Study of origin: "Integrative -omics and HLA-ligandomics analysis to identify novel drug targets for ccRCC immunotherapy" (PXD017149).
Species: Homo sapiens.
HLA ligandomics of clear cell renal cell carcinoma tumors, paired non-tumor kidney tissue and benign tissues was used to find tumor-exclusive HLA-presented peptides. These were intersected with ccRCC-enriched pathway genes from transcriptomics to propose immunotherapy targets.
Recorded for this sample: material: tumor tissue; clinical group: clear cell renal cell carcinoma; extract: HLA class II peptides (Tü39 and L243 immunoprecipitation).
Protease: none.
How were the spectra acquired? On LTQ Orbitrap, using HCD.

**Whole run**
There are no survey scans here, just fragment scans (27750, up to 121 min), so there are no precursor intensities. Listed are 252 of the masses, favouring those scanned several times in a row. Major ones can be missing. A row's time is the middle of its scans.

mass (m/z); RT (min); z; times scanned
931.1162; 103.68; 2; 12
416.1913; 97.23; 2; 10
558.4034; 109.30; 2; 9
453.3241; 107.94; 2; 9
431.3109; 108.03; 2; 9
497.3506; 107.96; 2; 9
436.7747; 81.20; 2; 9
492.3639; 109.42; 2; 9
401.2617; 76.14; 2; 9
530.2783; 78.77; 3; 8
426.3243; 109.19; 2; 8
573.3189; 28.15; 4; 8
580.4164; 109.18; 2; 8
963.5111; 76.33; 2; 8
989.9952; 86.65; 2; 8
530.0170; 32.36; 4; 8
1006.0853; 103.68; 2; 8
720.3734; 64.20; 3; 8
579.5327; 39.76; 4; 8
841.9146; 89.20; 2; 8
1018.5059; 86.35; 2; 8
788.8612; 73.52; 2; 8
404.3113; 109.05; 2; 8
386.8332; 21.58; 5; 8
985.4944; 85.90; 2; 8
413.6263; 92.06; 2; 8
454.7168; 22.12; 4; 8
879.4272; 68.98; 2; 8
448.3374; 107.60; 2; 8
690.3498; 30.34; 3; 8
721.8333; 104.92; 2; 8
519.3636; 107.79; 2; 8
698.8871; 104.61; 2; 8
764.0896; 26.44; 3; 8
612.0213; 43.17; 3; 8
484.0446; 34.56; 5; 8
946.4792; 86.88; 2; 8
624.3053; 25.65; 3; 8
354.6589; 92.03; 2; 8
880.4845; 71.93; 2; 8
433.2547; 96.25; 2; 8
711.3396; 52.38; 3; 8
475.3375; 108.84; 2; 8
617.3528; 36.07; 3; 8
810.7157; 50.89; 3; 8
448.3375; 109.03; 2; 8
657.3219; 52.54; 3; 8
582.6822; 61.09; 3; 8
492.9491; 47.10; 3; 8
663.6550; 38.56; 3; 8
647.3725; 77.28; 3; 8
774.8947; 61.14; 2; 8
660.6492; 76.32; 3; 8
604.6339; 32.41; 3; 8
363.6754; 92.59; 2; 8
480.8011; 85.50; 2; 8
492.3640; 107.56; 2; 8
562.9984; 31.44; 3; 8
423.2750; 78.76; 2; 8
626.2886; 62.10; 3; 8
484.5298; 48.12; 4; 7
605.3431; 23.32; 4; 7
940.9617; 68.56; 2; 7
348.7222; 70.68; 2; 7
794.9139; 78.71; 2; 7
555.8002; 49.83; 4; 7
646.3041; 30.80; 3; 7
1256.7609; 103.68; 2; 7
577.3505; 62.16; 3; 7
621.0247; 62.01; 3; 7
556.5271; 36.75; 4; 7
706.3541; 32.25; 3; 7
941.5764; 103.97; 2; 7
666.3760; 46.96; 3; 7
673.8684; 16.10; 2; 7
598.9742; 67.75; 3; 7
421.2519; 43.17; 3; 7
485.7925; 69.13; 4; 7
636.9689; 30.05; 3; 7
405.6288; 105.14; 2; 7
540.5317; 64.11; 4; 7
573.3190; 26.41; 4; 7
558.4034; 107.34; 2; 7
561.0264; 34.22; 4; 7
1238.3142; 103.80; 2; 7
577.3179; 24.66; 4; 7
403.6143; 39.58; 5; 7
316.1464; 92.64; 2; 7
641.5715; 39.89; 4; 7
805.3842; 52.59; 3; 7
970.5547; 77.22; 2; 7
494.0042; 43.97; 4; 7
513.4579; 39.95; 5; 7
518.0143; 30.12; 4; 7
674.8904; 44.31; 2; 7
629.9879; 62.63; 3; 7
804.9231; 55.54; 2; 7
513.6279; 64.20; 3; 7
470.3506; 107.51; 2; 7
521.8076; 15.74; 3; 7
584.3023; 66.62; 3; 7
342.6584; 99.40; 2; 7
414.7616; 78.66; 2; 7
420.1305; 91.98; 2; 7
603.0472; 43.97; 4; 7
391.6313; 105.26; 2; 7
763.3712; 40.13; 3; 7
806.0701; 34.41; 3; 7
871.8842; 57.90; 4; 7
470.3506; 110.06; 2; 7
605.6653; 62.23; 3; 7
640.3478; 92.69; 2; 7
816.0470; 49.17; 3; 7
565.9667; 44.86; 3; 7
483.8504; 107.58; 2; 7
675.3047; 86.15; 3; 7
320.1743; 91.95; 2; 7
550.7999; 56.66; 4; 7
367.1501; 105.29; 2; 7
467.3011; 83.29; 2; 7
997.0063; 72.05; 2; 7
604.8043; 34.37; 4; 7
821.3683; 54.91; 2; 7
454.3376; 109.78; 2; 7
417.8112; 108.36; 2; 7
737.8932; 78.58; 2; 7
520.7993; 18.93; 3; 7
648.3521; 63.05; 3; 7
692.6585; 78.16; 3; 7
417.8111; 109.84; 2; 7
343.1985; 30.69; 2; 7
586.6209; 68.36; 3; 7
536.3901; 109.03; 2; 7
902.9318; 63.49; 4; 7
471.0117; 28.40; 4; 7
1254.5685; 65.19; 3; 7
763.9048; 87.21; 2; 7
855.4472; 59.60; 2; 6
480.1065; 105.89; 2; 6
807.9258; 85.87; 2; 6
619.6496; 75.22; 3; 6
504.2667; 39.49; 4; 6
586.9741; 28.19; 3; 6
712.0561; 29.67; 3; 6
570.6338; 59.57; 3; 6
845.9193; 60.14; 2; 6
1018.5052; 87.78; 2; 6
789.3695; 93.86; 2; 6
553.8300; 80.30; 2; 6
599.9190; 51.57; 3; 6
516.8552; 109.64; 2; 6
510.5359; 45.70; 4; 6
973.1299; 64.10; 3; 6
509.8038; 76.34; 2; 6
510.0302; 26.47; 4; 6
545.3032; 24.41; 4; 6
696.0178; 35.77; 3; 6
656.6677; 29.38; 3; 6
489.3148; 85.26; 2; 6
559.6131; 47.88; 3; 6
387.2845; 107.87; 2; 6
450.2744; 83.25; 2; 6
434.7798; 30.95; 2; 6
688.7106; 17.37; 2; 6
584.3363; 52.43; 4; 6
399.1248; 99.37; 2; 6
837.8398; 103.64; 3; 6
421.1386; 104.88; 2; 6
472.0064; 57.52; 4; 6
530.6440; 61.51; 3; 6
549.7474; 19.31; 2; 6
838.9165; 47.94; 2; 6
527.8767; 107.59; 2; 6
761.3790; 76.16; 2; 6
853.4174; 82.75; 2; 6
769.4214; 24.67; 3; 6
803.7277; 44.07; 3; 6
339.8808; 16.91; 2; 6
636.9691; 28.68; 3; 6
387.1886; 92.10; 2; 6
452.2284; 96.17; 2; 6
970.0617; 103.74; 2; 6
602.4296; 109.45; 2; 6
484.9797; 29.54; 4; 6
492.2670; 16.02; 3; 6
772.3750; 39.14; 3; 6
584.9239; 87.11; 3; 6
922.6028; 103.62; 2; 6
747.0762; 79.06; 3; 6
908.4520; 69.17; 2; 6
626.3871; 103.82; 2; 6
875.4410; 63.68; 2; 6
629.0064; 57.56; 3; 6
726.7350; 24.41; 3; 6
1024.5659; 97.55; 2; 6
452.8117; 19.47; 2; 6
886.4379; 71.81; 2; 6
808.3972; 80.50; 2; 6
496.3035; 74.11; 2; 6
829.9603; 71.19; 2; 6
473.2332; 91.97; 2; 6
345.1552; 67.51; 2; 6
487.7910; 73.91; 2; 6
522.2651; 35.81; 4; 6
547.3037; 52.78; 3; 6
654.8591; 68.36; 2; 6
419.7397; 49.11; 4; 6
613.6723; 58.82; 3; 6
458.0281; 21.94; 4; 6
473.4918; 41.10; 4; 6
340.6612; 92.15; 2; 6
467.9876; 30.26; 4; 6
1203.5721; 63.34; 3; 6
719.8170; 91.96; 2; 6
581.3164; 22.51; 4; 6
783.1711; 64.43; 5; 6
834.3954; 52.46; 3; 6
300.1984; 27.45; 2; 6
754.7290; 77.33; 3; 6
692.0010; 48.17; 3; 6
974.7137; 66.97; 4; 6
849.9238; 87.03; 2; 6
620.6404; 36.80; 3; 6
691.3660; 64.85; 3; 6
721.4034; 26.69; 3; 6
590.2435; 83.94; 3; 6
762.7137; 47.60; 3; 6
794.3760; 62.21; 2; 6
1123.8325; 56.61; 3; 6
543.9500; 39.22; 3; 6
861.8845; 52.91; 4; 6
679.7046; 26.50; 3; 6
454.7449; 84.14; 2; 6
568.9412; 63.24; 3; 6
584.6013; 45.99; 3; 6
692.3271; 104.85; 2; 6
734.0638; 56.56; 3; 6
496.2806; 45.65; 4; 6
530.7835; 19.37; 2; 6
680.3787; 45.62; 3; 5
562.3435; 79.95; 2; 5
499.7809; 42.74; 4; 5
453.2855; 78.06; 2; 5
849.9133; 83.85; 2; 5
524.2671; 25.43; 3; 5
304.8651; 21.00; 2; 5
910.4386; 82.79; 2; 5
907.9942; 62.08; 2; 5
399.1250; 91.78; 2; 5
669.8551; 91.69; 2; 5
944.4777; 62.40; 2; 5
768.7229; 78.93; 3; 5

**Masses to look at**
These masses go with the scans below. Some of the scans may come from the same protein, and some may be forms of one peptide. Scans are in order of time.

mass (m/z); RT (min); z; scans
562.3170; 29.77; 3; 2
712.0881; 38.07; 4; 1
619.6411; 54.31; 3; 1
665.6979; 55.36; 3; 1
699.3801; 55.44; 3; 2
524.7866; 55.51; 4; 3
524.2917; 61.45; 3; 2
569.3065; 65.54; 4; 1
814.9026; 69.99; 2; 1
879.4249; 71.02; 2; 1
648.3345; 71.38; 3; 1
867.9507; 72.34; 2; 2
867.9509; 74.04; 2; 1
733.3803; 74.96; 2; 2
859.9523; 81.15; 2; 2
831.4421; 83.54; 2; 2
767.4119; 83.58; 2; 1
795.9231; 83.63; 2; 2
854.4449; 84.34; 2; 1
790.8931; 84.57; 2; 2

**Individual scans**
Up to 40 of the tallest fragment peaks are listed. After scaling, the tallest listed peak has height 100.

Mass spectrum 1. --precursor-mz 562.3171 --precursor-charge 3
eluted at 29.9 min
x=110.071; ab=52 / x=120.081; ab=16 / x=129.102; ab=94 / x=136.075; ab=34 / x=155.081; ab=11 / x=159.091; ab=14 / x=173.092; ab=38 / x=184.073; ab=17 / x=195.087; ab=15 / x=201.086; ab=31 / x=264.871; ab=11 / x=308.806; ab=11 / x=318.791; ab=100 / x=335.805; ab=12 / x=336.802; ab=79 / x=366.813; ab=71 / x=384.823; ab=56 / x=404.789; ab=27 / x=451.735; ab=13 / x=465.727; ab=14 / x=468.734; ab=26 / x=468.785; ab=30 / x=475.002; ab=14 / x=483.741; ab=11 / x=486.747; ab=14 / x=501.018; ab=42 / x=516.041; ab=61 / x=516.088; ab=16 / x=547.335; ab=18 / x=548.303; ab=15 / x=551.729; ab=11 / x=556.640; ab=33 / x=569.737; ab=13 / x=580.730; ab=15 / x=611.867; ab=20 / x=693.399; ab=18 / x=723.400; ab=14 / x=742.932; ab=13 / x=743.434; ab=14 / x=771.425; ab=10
Candidate: AEVYHNLKNVIKEK
Estimated confidence: 0.60
From: Alpha-enolase (ENO1, P06733), if the peptide is right
What each peak is: 110.07 immonium H | 129.10 y1-H2O | 136.08 immonium Y | 173.09 a2 | 201.09 b2 | 556.64 parent-NH3+++ | 611.87 y10++ | 693.40 y11++ | 742.93 y12++ | 743.43 y12++ M+1

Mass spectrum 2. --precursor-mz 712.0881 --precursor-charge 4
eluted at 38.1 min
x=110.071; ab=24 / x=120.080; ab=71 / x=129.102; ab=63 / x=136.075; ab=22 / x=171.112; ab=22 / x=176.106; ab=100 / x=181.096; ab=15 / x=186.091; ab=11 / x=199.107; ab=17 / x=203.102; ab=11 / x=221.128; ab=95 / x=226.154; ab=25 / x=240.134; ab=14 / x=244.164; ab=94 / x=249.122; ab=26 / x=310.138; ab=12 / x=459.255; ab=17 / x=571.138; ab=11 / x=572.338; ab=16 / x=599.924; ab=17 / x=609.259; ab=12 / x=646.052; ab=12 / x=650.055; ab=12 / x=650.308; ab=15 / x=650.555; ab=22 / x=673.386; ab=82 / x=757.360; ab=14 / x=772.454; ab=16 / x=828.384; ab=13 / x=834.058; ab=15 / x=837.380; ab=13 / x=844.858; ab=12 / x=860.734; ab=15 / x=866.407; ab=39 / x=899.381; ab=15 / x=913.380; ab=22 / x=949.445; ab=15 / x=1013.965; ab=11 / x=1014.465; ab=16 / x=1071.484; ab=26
Candidate: no confident match

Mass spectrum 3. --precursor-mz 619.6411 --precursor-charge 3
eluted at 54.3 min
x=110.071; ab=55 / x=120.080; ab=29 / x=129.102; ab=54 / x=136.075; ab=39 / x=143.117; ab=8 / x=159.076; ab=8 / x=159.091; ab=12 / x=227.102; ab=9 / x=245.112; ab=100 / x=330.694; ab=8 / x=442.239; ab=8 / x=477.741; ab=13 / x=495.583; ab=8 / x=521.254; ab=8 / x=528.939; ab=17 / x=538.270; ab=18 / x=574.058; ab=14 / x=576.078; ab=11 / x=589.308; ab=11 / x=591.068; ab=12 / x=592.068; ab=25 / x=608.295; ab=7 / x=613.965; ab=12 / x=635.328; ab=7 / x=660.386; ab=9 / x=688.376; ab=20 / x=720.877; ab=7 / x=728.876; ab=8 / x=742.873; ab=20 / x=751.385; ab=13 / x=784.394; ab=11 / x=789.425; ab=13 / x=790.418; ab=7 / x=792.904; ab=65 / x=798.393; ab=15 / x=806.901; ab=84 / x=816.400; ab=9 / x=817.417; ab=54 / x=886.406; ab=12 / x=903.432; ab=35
Candidate: GIRDFVEHSARLCQPE
Estimated confidence: 0.99
From: Phosphoenolpyruvate carboxykinase [GTP], mitochondrial (PCK2, Q16822)
What each peak is: 110.07 immonium H | 120.08 immonium F | 143.12 a2 | 159.08 internal SA | 227.10 y2-H2O | 245.11 y2 | 442.24 b4 | 477.74 b8++ | 521.25 b9++ | 589.31 b5 | 613.97 parent-NH3+++ | 688.38 b6 | 742.87 b13++ | 789.43 a7 | 798.39 y7-H2O | 806.90 b14++ | 816.40 y7 | 817.42 b7 | 886.41 y8-NH3 | 903.43 y8

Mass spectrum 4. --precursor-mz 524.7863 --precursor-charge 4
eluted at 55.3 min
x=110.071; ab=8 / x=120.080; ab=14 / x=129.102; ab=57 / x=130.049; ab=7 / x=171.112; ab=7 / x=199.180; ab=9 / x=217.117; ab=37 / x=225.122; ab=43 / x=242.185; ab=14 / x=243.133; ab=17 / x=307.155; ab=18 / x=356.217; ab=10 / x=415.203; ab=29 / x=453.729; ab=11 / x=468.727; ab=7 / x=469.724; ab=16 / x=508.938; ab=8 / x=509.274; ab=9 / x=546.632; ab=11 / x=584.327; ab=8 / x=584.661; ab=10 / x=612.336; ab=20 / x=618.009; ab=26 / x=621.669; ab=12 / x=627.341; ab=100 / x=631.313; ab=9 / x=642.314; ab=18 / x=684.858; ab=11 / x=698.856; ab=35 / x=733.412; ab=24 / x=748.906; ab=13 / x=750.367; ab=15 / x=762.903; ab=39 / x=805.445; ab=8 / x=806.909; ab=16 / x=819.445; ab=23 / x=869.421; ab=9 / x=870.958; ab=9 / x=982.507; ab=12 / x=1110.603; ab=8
Candidate: (ac)-SILKIHAREIFDSRGNPT
Estimated confidence: 0.90
From: Alpha-enolase (ENO1, P06733)
What each peak is: 110.07 immonium H | 120.08 immonium F | 130.05 b1 | 217.12 y2 | 225.12 b2-H2O | 242.19 internal LK | 243.13 b2 | 307.16 y6-H2O++ | 356.22 b3 | 415.20 internal SRGN | 627.34 b16+++ | 631.31 y6 | 733.41 b12++ | 750.37 y13++ | 806.91 y14++ | 870.96 y15++

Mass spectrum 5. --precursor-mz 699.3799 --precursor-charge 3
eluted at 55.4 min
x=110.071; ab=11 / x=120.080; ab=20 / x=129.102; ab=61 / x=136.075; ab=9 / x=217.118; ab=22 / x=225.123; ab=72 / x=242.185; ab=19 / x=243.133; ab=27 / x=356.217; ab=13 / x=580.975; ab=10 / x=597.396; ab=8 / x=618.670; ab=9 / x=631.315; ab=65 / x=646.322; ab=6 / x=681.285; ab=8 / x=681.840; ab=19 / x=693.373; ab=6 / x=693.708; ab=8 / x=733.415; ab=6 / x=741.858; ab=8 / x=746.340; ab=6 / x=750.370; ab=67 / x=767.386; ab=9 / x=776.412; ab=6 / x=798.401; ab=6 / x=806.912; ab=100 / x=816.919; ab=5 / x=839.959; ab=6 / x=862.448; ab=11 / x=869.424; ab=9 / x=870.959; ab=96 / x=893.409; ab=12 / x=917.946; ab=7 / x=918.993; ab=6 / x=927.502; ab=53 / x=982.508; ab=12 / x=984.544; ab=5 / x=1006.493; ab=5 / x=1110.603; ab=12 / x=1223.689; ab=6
Same neutral mass as scan 4, in a different charge state and at about the same time. Shared peaks include scan 4's b2, b3, b12++, y2, y6, y13++, y14++ and y15++.
Candidate: (ac)-SILKIHAREIFDSRGNPT
Estimated confidence: 0.99
From: Alpha-enolase (ENO1, P06733)
What each peak is: 110.07 immonium H | 120.08 immonium F | 217.12 y2 | 225.12 b2-H2O | 242.19 internal LK | 243.13 b2 | 356.22 b3 | 580.98 y15+++ | 597.40 b5 | 618.67 y16+++ | 631.32 y6 | 646.32 y11++ | 681.84 y12++ | 693.37 parent-H2O+++ | 693.71 parent-NH3+++ | 733.42 b12++ | 741.86 y13-NH3++ | 746.34 y7 | 750.37 y13++ | 798.40 y14-NH3++ | 806.91 y14++ | 862.45 y15-NH3++ | 870.96 y15++ | 893.41 y8 | 918.99 y16-NH3++ | 927.50 y16++ | 1006.49 y9

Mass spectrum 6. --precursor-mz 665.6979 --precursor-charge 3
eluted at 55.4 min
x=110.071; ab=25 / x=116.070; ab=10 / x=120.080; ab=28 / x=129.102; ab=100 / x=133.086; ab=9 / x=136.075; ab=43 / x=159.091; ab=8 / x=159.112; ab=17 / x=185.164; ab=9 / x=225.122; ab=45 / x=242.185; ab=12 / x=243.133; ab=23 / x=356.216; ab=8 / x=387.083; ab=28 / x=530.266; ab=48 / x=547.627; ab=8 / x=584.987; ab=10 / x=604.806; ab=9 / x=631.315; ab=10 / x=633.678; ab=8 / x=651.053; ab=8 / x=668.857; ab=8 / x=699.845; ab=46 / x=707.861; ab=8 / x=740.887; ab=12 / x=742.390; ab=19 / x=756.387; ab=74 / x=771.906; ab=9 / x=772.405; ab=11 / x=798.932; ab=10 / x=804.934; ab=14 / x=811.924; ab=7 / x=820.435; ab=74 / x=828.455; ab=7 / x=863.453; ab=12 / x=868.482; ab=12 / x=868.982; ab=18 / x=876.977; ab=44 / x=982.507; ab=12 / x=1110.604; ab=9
Against scan 4, the neutral mass is about 101.04 Da lighter. Shared peaks include that scan's b2 and b3. Moved by the same mass, divided by the ion's charge: that scan's y2 to 116.07 (y1 here), y6 to 530.27 (y5 here), y13++ to 699.85 (y12++ here), y14++ to 756.39 (y13++ here), y15++ to 820.44 (y14++ here).
Candidate: (ac)-SILKIHAREIFDSRGNP
Estimated confidence: 0.90
From: Alpha-enolase (ENO1, P06733)
What each peak is: 110.07 immonium H | 116.07 y1 | 120.08 immonium F | 225.12 b2-H2O | 242.19 internal LK | 243.13 b2 | 356.22 b3 | 530.27 y5 | 584.99 y15+++ | 631.32 y11++ | 699.85 y12++ | 756.39 y13++ | 811.92 y14-NH3++ | 820.44 y14++ | 876.98 y15++

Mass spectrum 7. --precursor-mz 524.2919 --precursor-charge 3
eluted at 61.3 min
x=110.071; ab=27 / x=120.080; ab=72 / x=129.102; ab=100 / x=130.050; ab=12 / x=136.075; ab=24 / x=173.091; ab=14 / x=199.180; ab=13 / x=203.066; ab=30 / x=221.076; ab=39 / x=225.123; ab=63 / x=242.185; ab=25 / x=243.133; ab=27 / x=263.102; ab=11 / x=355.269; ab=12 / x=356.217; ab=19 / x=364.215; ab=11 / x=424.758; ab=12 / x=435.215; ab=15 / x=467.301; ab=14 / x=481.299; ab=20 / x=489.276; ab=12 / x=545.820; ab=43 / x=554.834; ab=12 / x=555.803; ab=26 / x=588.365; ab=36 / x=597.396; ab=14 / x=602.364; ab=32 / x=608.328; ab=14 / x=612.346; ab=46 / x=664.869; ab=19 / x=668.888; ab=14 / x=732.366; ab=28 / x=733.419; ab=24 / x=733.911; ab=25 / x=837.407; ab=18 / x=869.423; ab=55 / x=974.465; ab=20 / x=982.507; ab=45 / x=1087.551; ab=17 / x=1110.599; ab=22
Compared with scan 6, the neutral mass is about 424.22 Da lighter. Shared peaks include that scan's b2 and b3. Moved by the same mass, divided by the ion's charge: scan 6's y14++ to 608.33 (y10++ here), y15++ to 664.87 (y11++ here).
Candidate: (ac)-SILKIHAREIFDS
Estimated confidence: 0.99
From: Alpha-enolase (ENO1, P06733)
What each peak is: 110.07 immonium H | 120.08 immonium F | 130.05 b1 | 203.07 y2-H2O | 221.08 y2 | 225.12 b2-H2O | 242.19 internal LK | 243.13 b2 | 263.10 internal FD | 355.27 internal ILK | 356.22 b3 | 481.30 b8++ | 545.82 b9++ | 597.40 b5 | 602.36 b10++ | 608.33 y10++ | 664.87 y11++ | 837.41 y7 | 974.47 y8 | 1087.55 y9

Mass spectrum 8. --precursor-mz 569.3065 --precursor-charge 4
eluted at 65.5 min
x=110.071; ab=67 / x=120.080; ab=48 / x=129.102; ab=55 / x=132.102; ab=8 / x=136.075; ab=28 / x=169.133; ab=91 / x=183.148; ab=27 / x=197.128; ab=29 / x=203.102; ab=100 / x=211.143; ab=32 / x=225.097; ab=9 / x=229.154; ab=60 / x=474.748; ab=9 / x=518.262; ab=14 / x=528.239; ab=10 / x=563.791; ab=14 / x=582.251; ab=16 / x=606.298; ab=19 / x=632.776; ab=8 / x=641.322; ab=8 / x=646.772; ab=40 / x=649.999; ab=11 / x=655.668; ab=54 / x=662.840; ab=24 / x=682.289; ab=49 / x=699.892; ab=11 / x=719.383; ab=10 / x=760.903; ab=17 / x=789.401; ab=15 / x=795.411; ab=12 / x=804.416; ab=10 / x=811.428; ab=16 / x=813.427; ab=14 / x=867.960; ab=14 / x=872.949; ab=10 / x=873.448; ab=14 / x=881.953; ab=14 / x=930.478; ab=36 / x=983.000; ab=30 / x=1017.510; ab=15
Candidate: LPVPVIRWYDSHGLITSHPS
Estimated confidence: 0.90
From: Cell adhesion molecule-related/down-regulated by oncogenes (CDON, Q4KMG0)
What each peak is: 110.07 immonium H | 136.08 immonium Y | 169.13 internal PV-CO | 183.15 a2 | 197.13 internal PV | 203.10 y2 | 211.14 b2 | 225.10 internal SH | 474.75 y9++ | 518.26 y10++ | 528.24 y5 | 641.32 y6 | 655.67 y17+++ | 760.90 b13++ | 811.43 y8 | 930.48 y9-H2O | 983.00 y17++ | 1017.51 y10-H2O

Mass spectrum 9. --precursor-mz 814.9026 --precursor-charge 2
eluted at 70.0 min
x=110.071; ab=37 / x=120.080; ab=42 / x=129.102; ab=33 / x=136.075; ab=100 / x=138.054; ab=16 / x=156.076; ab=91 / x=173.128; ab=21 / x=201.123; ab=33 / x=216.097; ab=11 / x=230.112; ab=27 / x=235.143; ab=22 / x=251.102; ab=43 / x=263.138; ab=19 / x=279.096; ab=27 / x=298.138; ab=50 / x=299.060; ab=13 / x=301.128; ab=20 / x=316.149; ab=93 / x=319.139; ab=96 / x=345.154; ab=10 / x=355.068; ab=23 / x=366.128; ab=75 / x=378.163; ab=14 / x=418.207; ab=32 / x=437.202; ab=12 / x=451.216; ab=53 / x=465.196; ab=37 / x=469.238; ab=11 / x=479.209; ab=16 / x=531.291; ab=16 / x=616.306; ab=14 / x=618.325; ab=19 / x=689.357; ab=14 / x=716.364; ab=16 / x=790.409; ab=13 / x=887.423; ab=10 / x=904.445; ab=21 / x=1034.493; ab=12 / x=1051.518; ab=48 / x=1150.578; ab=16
Candidate: ISDYVFNTASLVYH
Estimated confidence: 0.99
From: Lipopolysaccharide-binding protein (LBP, P18428)
What each peak is: 110.07 immonium H | 120.08 immonium F | 136.08 immonium Y | 156.08 y1 | 173.13 a2 | 201.12 b2 | 216.10 internal NT | 235.14 internal YV-CO | 251.10 internal DY-CO | 263.14 internal YV | 279.10 internal DY | 298.14 b3-H2O | 301.13 y2-H2O | 316.15 b3 | 319.14 y2 | 366.13 internal SDY | 378.16 internal DYV | 418.21 y3 | 451.22 a4 | 465.20 internal SDYV | 479.21 b4 | 531.29 y4 | 618.33 y5 | 689.36 y6 | 790.41 y7 | 887.42 y8-NH3 | 904.45 y8 | 1034.49 y9-NH3 | 1051.52 y9 | 1150.58 y10

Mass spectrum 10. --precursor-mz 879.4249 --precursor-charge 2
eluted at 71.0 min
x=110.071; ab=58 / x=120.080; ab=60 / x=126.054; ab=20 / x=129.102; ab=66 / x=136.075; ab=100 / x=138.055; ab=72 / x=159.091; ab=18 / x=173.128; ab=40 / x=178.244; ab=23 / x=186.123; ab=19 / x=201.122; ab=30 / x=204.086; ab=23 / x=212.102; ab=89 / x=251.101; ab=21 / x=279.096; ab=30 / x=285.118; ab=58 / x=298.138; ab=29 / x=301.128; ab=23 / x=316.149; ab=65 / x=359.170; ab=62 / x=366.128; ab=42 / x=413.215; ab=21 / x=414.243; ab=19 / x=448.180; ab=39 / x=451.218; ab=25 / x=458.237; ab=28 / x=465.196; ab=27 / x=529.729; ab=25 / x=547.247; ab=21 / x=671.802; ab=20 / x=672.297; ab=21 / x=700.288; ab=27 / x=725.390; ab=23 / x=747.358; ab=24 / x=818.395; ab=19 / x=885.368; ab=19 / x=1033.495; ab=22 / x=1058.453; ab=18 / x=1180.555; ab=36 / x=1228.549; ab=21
Relative to scan 9, the neutral mass is about 129.04 Da heavier. The peaks in common include that scan's b2 and b3. Shifted by that mass: scan 9's y1 to 285.12 (y2 here), y2 to 448.18 (y3 here), y3 to 547.25 (y4 here), y5 to 747.36 (y6 here), y6 to 818.40 (y7 here).
Candidate: ISDYVFNTASLVYHE
Estimated confidence: 0.99
From: Lipopolysaccharide-binding protein (LBP, P18428)
What each peak is: 110.07 immonium H | 120.08 immonium F | 136.08 immonium Y | 173.13 a2 | 201.12 b2 | 251.10 internal DY-CO | 279.10 internal DY | 285.12 y2 | 298.14 b3-H2O | 301.13 internal YH | 316.15 b3 | 366.13 internal SDY | 448.18 y3 | 451.22 y8-H2O++ | 465.20 internal SDYV | 547.25 y4 | 747.36 y6 | 818.40 y7 | 1033.50 y9 | 1180.56 y10

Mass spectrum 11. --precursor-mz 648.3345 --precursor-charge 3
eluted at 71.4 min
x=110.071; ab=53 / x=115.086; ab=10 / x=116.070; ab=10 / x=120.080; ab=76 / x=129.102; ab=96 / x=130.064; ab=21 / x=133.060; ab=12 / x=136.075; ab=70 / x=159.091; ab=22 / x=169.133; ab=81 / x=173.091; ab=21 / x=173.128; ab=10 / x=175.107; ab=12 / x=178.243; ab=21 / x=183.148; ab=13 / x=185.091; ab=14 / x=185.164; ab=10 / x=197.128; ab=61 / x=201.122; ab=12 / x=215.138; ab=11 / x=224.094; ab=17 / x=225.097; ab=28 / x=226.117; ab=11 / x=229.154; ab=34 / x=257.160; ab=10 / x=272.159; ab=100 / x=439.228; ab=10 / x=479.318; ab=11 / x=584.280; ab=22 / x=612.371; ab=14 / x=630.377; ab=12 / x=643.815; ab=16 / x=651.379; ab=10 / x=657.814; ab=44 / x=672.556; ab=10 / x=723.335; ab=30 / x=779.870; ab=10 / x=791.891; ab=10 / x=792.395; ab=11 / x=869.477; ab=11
Candidate: SHAGNKLAMQEFMILPVG
Estimated confidence: 0.90
From: Alpha-enolase (ENO1, P06733) (or a close relative)
What each peak is: 110.07 immonium H | 120.08 immonium F | 175.11 y2 | 225.10 b2 | 272.16 y3 | 584.28 b11++ | 657.81 b12++ | 723.34 b13++ | 779.87 b14++

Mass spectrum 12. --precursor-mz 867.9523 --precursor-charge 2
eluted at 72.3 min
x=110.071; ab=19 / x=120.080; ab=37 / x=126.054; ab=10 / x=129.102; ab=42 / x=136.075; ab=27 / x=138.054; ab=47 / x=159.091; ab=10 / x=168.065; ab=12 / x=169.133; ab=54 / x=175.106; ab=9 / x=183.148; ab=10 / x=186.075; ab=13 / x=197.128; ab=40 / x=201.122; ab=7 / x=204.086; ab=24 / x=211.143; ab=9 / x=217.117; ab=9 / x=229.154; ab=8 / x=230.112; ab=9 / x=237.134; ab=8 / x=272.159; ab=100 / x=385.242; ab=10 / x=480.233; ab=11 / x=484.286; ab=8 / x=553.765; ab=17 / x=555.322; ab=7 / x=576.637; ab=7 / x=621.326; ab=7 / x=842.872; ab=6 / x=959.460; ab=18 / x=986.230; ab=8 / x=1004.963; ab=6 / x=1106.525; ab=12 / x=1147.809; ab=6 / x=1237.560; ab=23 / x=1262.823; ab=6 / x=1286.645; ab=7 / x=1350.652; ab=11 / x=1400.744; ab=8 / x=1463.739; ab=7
Relative to scan 11, the neutral mass is about 208.09 Da lighter. Shared peaks include scan 11's y2 and y3. Moved by the same mass, divided by the ion's charge: that scan's b11++ to 480.23 (b9++ here), b12++ to 553.77 (b10++ here).
Candidate: AGNKLAM(ox)QEFMILPVG
Estimated confidence: 0.99
From: Alpha-enolase (ENO1, P06733) (or a close relative)
What each peak is: 120.08 immonium F | 175.11 y2 | 272.16 y3 | 385.24 y4 | 480.23 b9++ | 484.29 b5 | 553.77 b10++ | 555.32 b6 | 959.46 b9 | 1106.53 b10 | 1237.56 b11 | 1286.65 b12-CH4SO | 1350.65 b12 | 1463.74 b13

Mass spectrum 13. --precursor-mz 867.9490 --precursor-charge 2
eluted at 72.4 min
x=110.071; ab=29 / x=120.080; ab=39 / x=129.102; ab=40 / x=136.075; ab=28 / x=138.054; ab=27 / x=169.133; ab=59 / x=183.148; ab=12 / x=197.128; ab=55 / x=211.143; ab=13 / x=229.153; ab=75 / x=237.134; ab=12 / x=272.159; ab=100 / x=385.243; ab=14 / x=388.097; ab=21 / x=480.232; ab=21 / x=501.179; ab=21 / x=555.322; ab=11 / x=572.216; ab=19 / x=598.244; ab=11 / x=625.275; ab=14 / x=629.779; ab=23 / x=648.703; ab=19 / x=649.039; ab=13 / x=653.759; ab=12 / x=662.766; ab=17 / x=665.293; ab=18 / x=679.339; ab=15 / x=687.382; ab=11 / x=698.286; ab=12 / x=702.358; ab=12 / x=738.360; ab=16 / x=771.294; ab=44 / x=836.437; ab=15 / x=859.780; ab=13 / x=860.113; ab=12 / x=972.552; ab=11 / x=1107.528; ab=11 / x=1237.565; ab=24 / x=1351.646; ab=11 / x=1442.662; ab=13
Same precursor as scan 12 and at about the same time. Recurring here: that scan's b6, b9++, b11, y3 and y4.
Candidate: AGNKLAM(ox)QEFMILPVG
Estimated confidence: 0.90
From: Alpha-enolase (ENO1, P06733) (or a close relative)
What each peak is: 120.08 immonium F | 272.16 y3 | 385.24 y4 | 480.23 b9++ | 555.32 b6 | 702.36 b7 | 1237.57 b11

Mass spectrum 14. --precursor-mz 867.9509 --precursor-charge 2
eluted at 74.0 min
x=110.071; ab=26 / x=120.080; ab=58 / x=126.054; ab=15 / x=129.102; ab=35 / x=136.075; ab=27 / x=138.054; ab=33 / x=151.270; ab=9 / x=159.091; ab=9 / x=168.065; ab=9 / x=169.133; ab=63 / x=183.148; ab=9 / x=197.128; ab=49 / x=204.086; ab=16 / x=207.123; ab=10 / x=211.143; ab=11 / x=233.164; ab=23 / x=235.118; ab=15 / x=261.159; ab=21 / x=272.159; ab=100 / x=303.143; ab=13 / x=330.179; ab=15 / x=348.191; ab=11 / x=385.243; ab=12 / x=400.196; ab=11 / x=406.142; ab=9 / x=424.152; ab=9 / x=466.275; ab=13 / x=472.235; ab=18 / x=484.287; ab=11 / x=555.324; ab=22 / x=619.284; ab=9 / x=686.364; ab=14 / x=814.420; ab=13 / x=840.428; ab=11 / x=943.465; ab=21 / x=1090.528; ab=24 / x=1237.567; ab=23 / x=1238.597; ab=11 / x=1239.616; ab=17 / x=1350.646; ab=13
The same precursor as scan 12, but 2 min later. A modification may sit on another residue here, which would move the fragments between the two sites. Recurring here: scan 12's b5, b6, b11, b12, y3 and y4.
Candidate: AGNKLAMQEFM(ox)ILPVG
Estimated confidence: 0.99
From: Alpha-enolase (ENO1, P06733) (or a close relative)
What each peak is: 120.08 immonium F | 169.13 internal PV-CO | 183.15 internal LP-CO | 197.13 internal PV | 211.14 internal LP | 272.16 y3 | 385.24 y4 | 406.14 internal EFM(ox)-H2O | 424.15 internal EFM(ox) | 466.28 b5-H2O | 472.24 b9++ | 484.29 b5 | 555.32 b6 | 619.28 b11++ | 686.36 b7 | 814.42 b8 | 943.47 b9 | 1090.53 b10 | 1237.57 b11 | 1350.65 b12

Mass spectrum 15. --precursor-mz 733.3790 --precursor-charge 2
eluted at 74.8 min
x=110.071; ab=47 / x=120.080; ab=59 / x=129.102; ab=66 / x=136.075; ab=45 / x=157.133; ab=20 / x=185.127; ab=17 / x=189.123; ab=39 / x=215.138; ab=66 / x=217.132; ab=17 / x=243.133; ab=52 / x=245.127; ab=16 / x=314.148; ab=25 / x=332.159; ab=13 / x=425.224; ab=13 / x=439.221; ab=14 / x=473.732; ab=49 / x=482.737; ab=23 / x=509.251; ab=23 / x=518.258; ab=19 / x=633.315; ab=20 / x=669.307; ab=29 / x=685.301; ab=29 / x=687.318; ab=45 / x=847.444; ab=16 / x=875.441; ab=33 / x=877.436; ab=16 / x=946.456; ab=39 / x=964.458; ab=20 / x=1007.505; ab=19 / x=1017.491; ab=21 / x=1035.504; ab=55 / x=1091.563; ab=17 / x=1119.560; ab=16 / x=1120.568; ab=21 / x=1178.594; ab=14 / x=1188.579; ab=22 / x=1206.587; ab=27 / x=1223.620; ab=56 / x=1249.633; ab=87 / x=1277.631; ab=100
Candidate: LEPFRMTPFSAIG
Estimated confidence: 0.90
From: Calnexin (CANX, P27824)
What each peak is: 120.08 immonium F | 189.12 y2 | 215.14 a2 | 243.13 b2 | 314.15 internal PFS-H2O | 332.16 internal PFS | 633.32 internal PFRMT | 847.44 a7 | 875.44 b7 | 1091.56 a9 | 1119.56 b9 | 1120.57 b9 M+1 | 1178.59 a10 | 1188.58 b10-H2O | 1206.59 b10 | 1223.62 y11 | 1249.63 a11 | 1277.63 b11

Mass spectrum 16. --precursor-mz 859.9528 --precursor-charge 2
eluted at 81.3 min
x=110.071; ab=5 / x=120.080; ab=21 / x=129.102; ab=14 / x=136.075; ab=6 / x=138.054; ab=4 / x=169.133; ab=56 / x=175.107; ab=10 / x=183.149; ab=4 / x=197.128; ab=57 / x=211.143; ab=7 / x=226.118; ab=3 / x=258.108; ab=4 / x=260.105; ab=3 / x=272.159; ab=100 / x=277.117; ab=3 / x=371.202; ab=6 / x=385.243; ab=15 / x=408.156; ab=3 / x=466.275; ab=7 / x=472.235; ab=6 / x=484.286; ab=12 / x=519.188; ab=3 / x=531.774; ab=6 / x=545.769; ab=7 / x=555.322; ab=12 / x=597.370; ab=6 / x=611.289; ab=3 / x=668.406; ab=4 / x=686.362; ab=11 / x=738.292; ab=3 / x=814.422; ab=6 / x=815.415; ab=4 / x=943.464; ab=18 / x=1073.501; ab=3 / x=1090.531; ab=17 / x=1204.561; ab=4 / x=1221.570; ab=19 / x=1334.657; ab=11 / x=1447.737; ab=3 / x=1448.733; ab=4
Compared with scan 13, the neutral mass is about 15.99 Da lighter. Shared peaks include scan 13's b6, y3 and y4. Moved by the same mass, divided by the ion's charge: scan 13's b7 to 686.36, b9++ to 472.24, b11 to 1221.57.
Candidate: AGNKLAMQEFMILPVG
Estimated confidence: 0.99
From: Alpha-enolase (ENO1, P06733) (or a close relative)
What each peak is: 120.08 immonium F | 169.13 internal PV-CO | 175.11 y2 | 183.15 internal LP-CO | 197.13 internal PV | 211.14 internal LP | 258.11 internal QE | 260.11 internal MQ | 272.16 y3 | 277.12 internal EF | 371.20 b4 | 385.24 y4 | 408.16 internal EFM | 466.28 b5-H2O | 472.24 b9++ | 484.29 b5 | 545.77 b10++ | 555.32 b6 | 611.29 b11++ | 686.36 b7 | 814.42 b8 | 943.46 b9 | 1073.50 b10-NH3 | 1090.53 b10 | 1221.57 b11 | 1334.66 b12 | 1447.74 b13 | 1448.73 b13 M+1

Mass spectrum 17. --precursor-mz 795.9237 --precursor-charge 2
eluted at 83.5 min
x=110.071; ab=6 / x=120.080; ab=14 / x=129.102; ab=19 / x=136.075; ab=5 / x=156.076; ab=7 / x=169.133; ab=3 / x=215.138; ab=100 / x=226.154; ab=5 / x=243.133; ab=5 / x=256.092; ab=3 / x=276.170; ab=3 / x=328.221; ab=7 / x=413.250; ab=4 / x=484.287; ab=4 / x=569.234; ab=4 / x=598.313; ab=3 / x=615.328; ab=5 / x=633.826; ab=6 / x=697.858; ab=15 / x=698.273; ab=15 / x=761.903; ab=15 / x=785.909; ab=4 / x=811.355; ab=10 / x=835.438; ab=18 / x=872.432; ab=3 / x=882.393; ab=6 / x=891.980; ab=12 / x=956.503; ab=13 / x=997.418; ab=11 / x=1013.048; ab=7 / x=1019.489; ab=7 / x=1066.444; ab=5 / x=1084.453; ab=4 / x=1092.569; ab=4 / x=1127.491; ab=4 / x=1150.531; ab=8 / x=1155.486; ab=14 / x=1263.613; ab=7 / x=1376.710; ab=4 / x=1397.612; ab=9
Candidate: GNKLAMQEFMILPV
Estimated confidence: 0.99
From: Alpha-enolase (ENO1, P06733) (or a close relative)
What each peak is: 120.08 immonium F | 215.14 y2 | 328.22 y3 | 413.25 b4 | 484.29 b5 | 598.31 b6-NH3 | 615.33 b6 | 872.43 b8 | 1019.49 b9 | 1150.53 b10 | 1263.61 b11 | 1376.71 b12

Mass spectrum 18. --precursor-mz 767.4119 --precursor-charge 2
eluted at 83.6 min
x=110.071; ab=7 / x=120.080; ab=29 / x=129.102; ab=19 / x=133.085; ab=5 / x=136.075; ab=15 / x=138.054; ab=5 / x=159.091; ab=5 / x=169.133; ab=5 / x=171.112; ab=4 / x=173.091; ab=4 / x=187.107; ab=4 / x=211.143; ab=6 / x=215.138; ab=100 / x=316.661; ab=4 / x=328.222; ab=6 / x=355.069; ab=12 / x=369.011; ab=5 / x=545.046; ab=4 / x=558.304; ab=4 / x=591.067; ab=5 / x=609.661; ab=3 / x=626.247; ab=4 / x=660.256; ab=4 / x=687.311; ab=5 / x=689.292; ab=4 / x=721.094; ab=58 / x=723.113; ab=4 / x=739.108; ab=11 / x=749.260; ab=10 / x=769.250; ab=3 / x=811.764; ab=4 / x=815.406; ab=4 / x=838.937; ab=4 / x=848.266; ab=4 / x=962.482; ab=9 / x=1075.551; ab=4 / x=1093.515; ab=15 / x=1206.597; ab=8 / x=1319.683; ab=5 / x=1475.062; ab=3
Compared with scan 17, this peptide measures about 57.02 Da lighter. Shared peaks include scan 17's y2 and y3. Shifted by that mass: that scan's b6 to 558.30 (b5 here), b8 to 815.41 (b7 here), b9 to 962.48 (b8 here), b10 to 1093.52 (b9 here), b11 to 1206.60 (b10 here).
Candidate: NKLAMQEFMILPV
Estimated confidence: 0.99
From: Alpha-enolase (ENO1, P06733) (or a close relative)
What each peak is: 120.08 immonium F | 211.14 internal LP | 215.14 y2 | 328.22 y3 | 558.30 b5 | 815.41 b7 | 962.48 b8 | 1093.52 b9 | 1206.60 b10 | 1319.68 b11

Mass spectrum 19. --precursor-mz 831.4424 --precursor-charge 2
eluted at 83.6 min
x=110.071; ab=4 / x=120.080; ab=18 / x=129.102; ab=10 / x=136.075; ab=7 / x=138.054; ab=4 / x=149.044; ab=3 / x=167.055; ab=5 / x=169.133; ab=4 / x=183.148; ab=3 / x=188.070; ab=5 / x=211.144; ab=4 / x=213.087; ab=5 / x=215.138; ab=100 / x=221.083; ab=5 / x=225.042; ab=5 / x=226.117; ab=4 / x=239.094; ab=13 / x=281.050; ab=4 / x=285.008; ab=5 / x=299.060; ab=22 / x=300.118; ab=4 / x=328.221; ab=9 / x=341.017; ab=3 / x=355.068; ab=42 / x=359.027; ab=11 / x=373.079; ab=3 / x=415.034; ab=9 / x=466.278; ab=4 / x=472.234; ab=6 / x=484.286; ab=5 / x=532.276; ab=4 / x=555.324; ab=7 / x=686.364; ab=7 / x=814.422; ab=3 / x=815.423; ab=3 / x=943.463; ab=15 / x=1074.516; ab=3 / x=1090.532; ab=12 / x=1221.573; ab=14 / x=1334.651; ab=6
Against scan 16, the neutral mass is about 57.02 Da lighter. Recurring here: scan 16's b6, b7, b8, b9, b9++, b10, b11 and b12. Shifted by that mass: scan 16's y3 to 215.14 (y2 here), y4 to 328.22 (y3 here).
Candidate: AGNKLAMQEFMILPV
Estimated confidence: 0.99
From: Alpha-enolase (ENO1, P06733) (or a close relative)
What each peak is: 120.08 immonium F | 183.15 internal LP-CO | 211.14 internal LP | 215.14 y2 | 328.22 y3 | 466.28 b5-H2O | 472.23 b9++ | 484.29 b5 | 555.32 b6 | 686.36 b7 | 814.42 b8 | 815.42 b8 M+1 | 943.46 b9 | 1090.53 b10 | 1221.57 b11 | 1334.65 b12

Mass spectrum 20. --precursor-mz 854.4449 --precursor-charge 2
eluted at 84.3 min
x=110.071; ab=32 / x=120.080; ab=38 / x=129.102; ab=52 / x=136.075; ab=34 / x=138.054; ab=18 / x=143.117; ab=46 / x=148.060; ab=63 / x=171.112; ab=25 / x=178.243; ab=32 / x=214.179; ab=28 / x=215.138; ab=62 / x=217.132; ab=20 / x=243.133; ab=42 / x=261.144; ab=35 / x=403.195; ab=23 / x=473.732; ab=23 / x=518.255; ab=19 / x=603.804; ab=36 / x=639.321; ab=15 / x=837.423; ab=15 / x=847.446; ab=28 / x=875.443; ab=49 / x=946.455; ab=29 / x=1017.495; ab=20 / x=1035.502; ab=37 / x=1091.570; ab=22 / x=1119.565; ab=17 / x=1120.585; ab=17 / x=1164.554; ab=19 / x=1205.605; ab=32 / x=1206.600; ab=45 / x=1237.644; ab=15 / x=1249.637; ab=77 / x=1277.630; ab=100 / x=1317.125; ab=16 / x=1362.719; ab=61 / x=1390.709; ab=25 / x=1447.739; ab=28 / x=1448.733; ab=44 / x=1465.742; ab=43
Against scan 15, this peptide measures about 242.13 Da heavier. Shared peaks include that scan's b2, b7, b9, b10 and b11. Shifted by that mass: that scan's y11 to 1465.74 (y13 here).
Candidate: LEPFRMTPFSAIGLE
Estimated confidence: 0.99
From: Calnexin (CANX, P27824)
What each peak is: 120.08 immonium F | 143.12 internal IG-CO | 148.06 y1 | 171.11 internal IG | 215.14 a2 | 243.13 b2 | 261.14 y2 | 403.20 internal PFSA | 603.80 b10++ | 639.32 b11++ | 847.45 a7 | 875.44 b7 | 1091.57 a9 | 1119.57 b9 | 1206.60 b10 | 1249.64 a11 | 1277.63 b11 | 1362.72 a12 | 1390.71 b12 | 1447.74 b13 | 1448.73 y13-NH3 | 1465.74 y13

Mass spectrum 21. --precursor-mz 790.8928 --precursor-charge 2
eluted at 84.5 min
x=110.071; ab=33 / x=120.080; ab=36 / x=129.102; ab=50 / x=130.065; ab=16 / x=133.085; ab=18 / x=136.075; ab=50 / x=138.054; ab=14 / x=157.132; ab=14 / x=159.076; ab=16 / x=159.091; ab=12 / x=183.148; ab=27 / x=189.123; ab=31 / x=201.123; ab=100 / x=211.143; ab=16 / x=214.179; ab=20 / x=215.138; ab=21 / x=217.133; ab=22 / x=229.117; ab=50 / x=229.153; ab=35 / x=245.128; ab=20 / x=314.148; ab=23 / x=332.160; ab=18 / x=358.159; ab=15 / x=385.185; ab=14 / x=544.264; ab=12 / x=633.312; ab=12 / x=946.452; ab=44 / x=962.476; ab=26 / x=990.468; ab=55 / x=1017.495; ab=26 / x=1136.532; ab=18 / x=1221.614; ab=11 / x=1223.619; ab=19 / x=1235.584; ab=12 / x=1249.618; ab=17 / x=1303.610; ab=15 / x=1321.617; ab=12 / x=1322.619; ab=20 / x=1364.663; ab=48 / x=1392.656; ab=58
Relative to scan 15, this peptide measures about 115.03 Da heavier. Shared peaks include that scan's y2 and y11. Shifted by that mass: scan 15's b2 to 358.16 (b3 here), b7 to 990.47 (b8 here), b10 to 1321.62 (b11 here), b11 to 1392.66 (b12 here).
Candidate: DLEPFRMTPFSAIG
Estimated confidence: 0.90
From: Calnexin (CANX, P27824)
What each peak is: 120.08 immonium F | 189.12 y2 | 201.12 a2 | 229.12 b2 | 314.15 internal PFS-H2O | 332.16 internal PFS | 358.16 b3 | 544.26 b9++ | 633.31 internal PFRMT | 962.48 y9-NH3 | 990.47 b8 | 1223.62 y11 | 1303.61 b11-H2O | 1321.62 b11 | 1364.66 a12 | 1392.66 b12

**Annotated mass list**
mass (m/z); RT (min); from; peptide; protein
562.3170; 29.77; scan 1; AEVYHNLKNVIKEK (uncertain); ENO1, if the peptide is right
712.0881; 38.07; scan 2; not assigned; -
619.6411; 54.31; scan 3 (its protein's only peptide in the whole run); GIRDFVEHSARLCQPE; PCK2 (rests on one peptide)
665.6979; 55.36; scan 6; (ac)-SILKIHAREIFDSRGNP; ENO1
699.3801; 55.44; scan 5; (ac)-SILKIHAREIFDSRGNPT; ENO1
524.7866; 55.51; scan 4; (ac)-SILKIHAREIFDSRGNPT; ENO1
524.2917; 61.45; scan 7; (ac)-SILKIHAREIFDS; ENO1
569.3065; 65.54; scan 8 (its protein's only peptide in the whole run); LPVPVIRWYDSHGLITSHPS; CDON (rests on one peptide)
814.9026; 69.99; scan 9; ISDYVFNTASLVYH; LBP
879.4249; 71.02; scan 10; ISDYVFNTASLVYHE; LBP
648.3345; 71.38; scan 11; SHAGNKLAMQEFMILPVG; ENO1 (or a close relative)
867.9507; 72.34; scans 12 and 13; AGNKLAM(ox)QEFMILPVG; ENO1 (or a close relative)
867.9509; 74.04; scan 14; AGNKLAMQEFM(ox)ILPVG; ENO1 (or a close relative)
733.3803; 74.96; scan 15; LEPFRMTPFSAIG; CANX
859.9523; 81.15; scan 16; AGNKLAMQEFMILPVG; ENO1 (or a close relative)
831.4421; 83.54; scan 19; AGNKLAMQEFMILPV; ENO1 (or a close relative)
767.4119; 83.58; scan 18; NKLAMQEFMILPV; ENO1 (or a close relative)
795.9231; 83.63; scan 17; GNKLAMQEFMILPV; ENO1 (or a close relative)
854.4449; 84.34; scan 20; LEPFRMTPFSAIGLE; CANX
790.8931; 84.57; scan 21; DLEPFRMTPFSAIG; CANX

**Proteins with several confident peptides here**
- Scans 4, 5, 6, 7, 11, 12, 13, 14, 16, 17, 18 and 19: 8 peptides of Alpha-enolase (ENO1, P06733). These scans cover residues 2-19 and 157-174 of its 434 residues. 5 of the peptides could also come from a close relative. Scan 1 may belong here too.
- Scans 9 and 10: 2 peptides of Lipopolysaccharide-binding protein (LBP, P18428). These scans cover residues 281-295 of its 481 residues.
- Scans 15, 20 and 21: 3 peptides of Calnexin (CANX, P27824). These scans cover residues 410-425 of its 592 residues.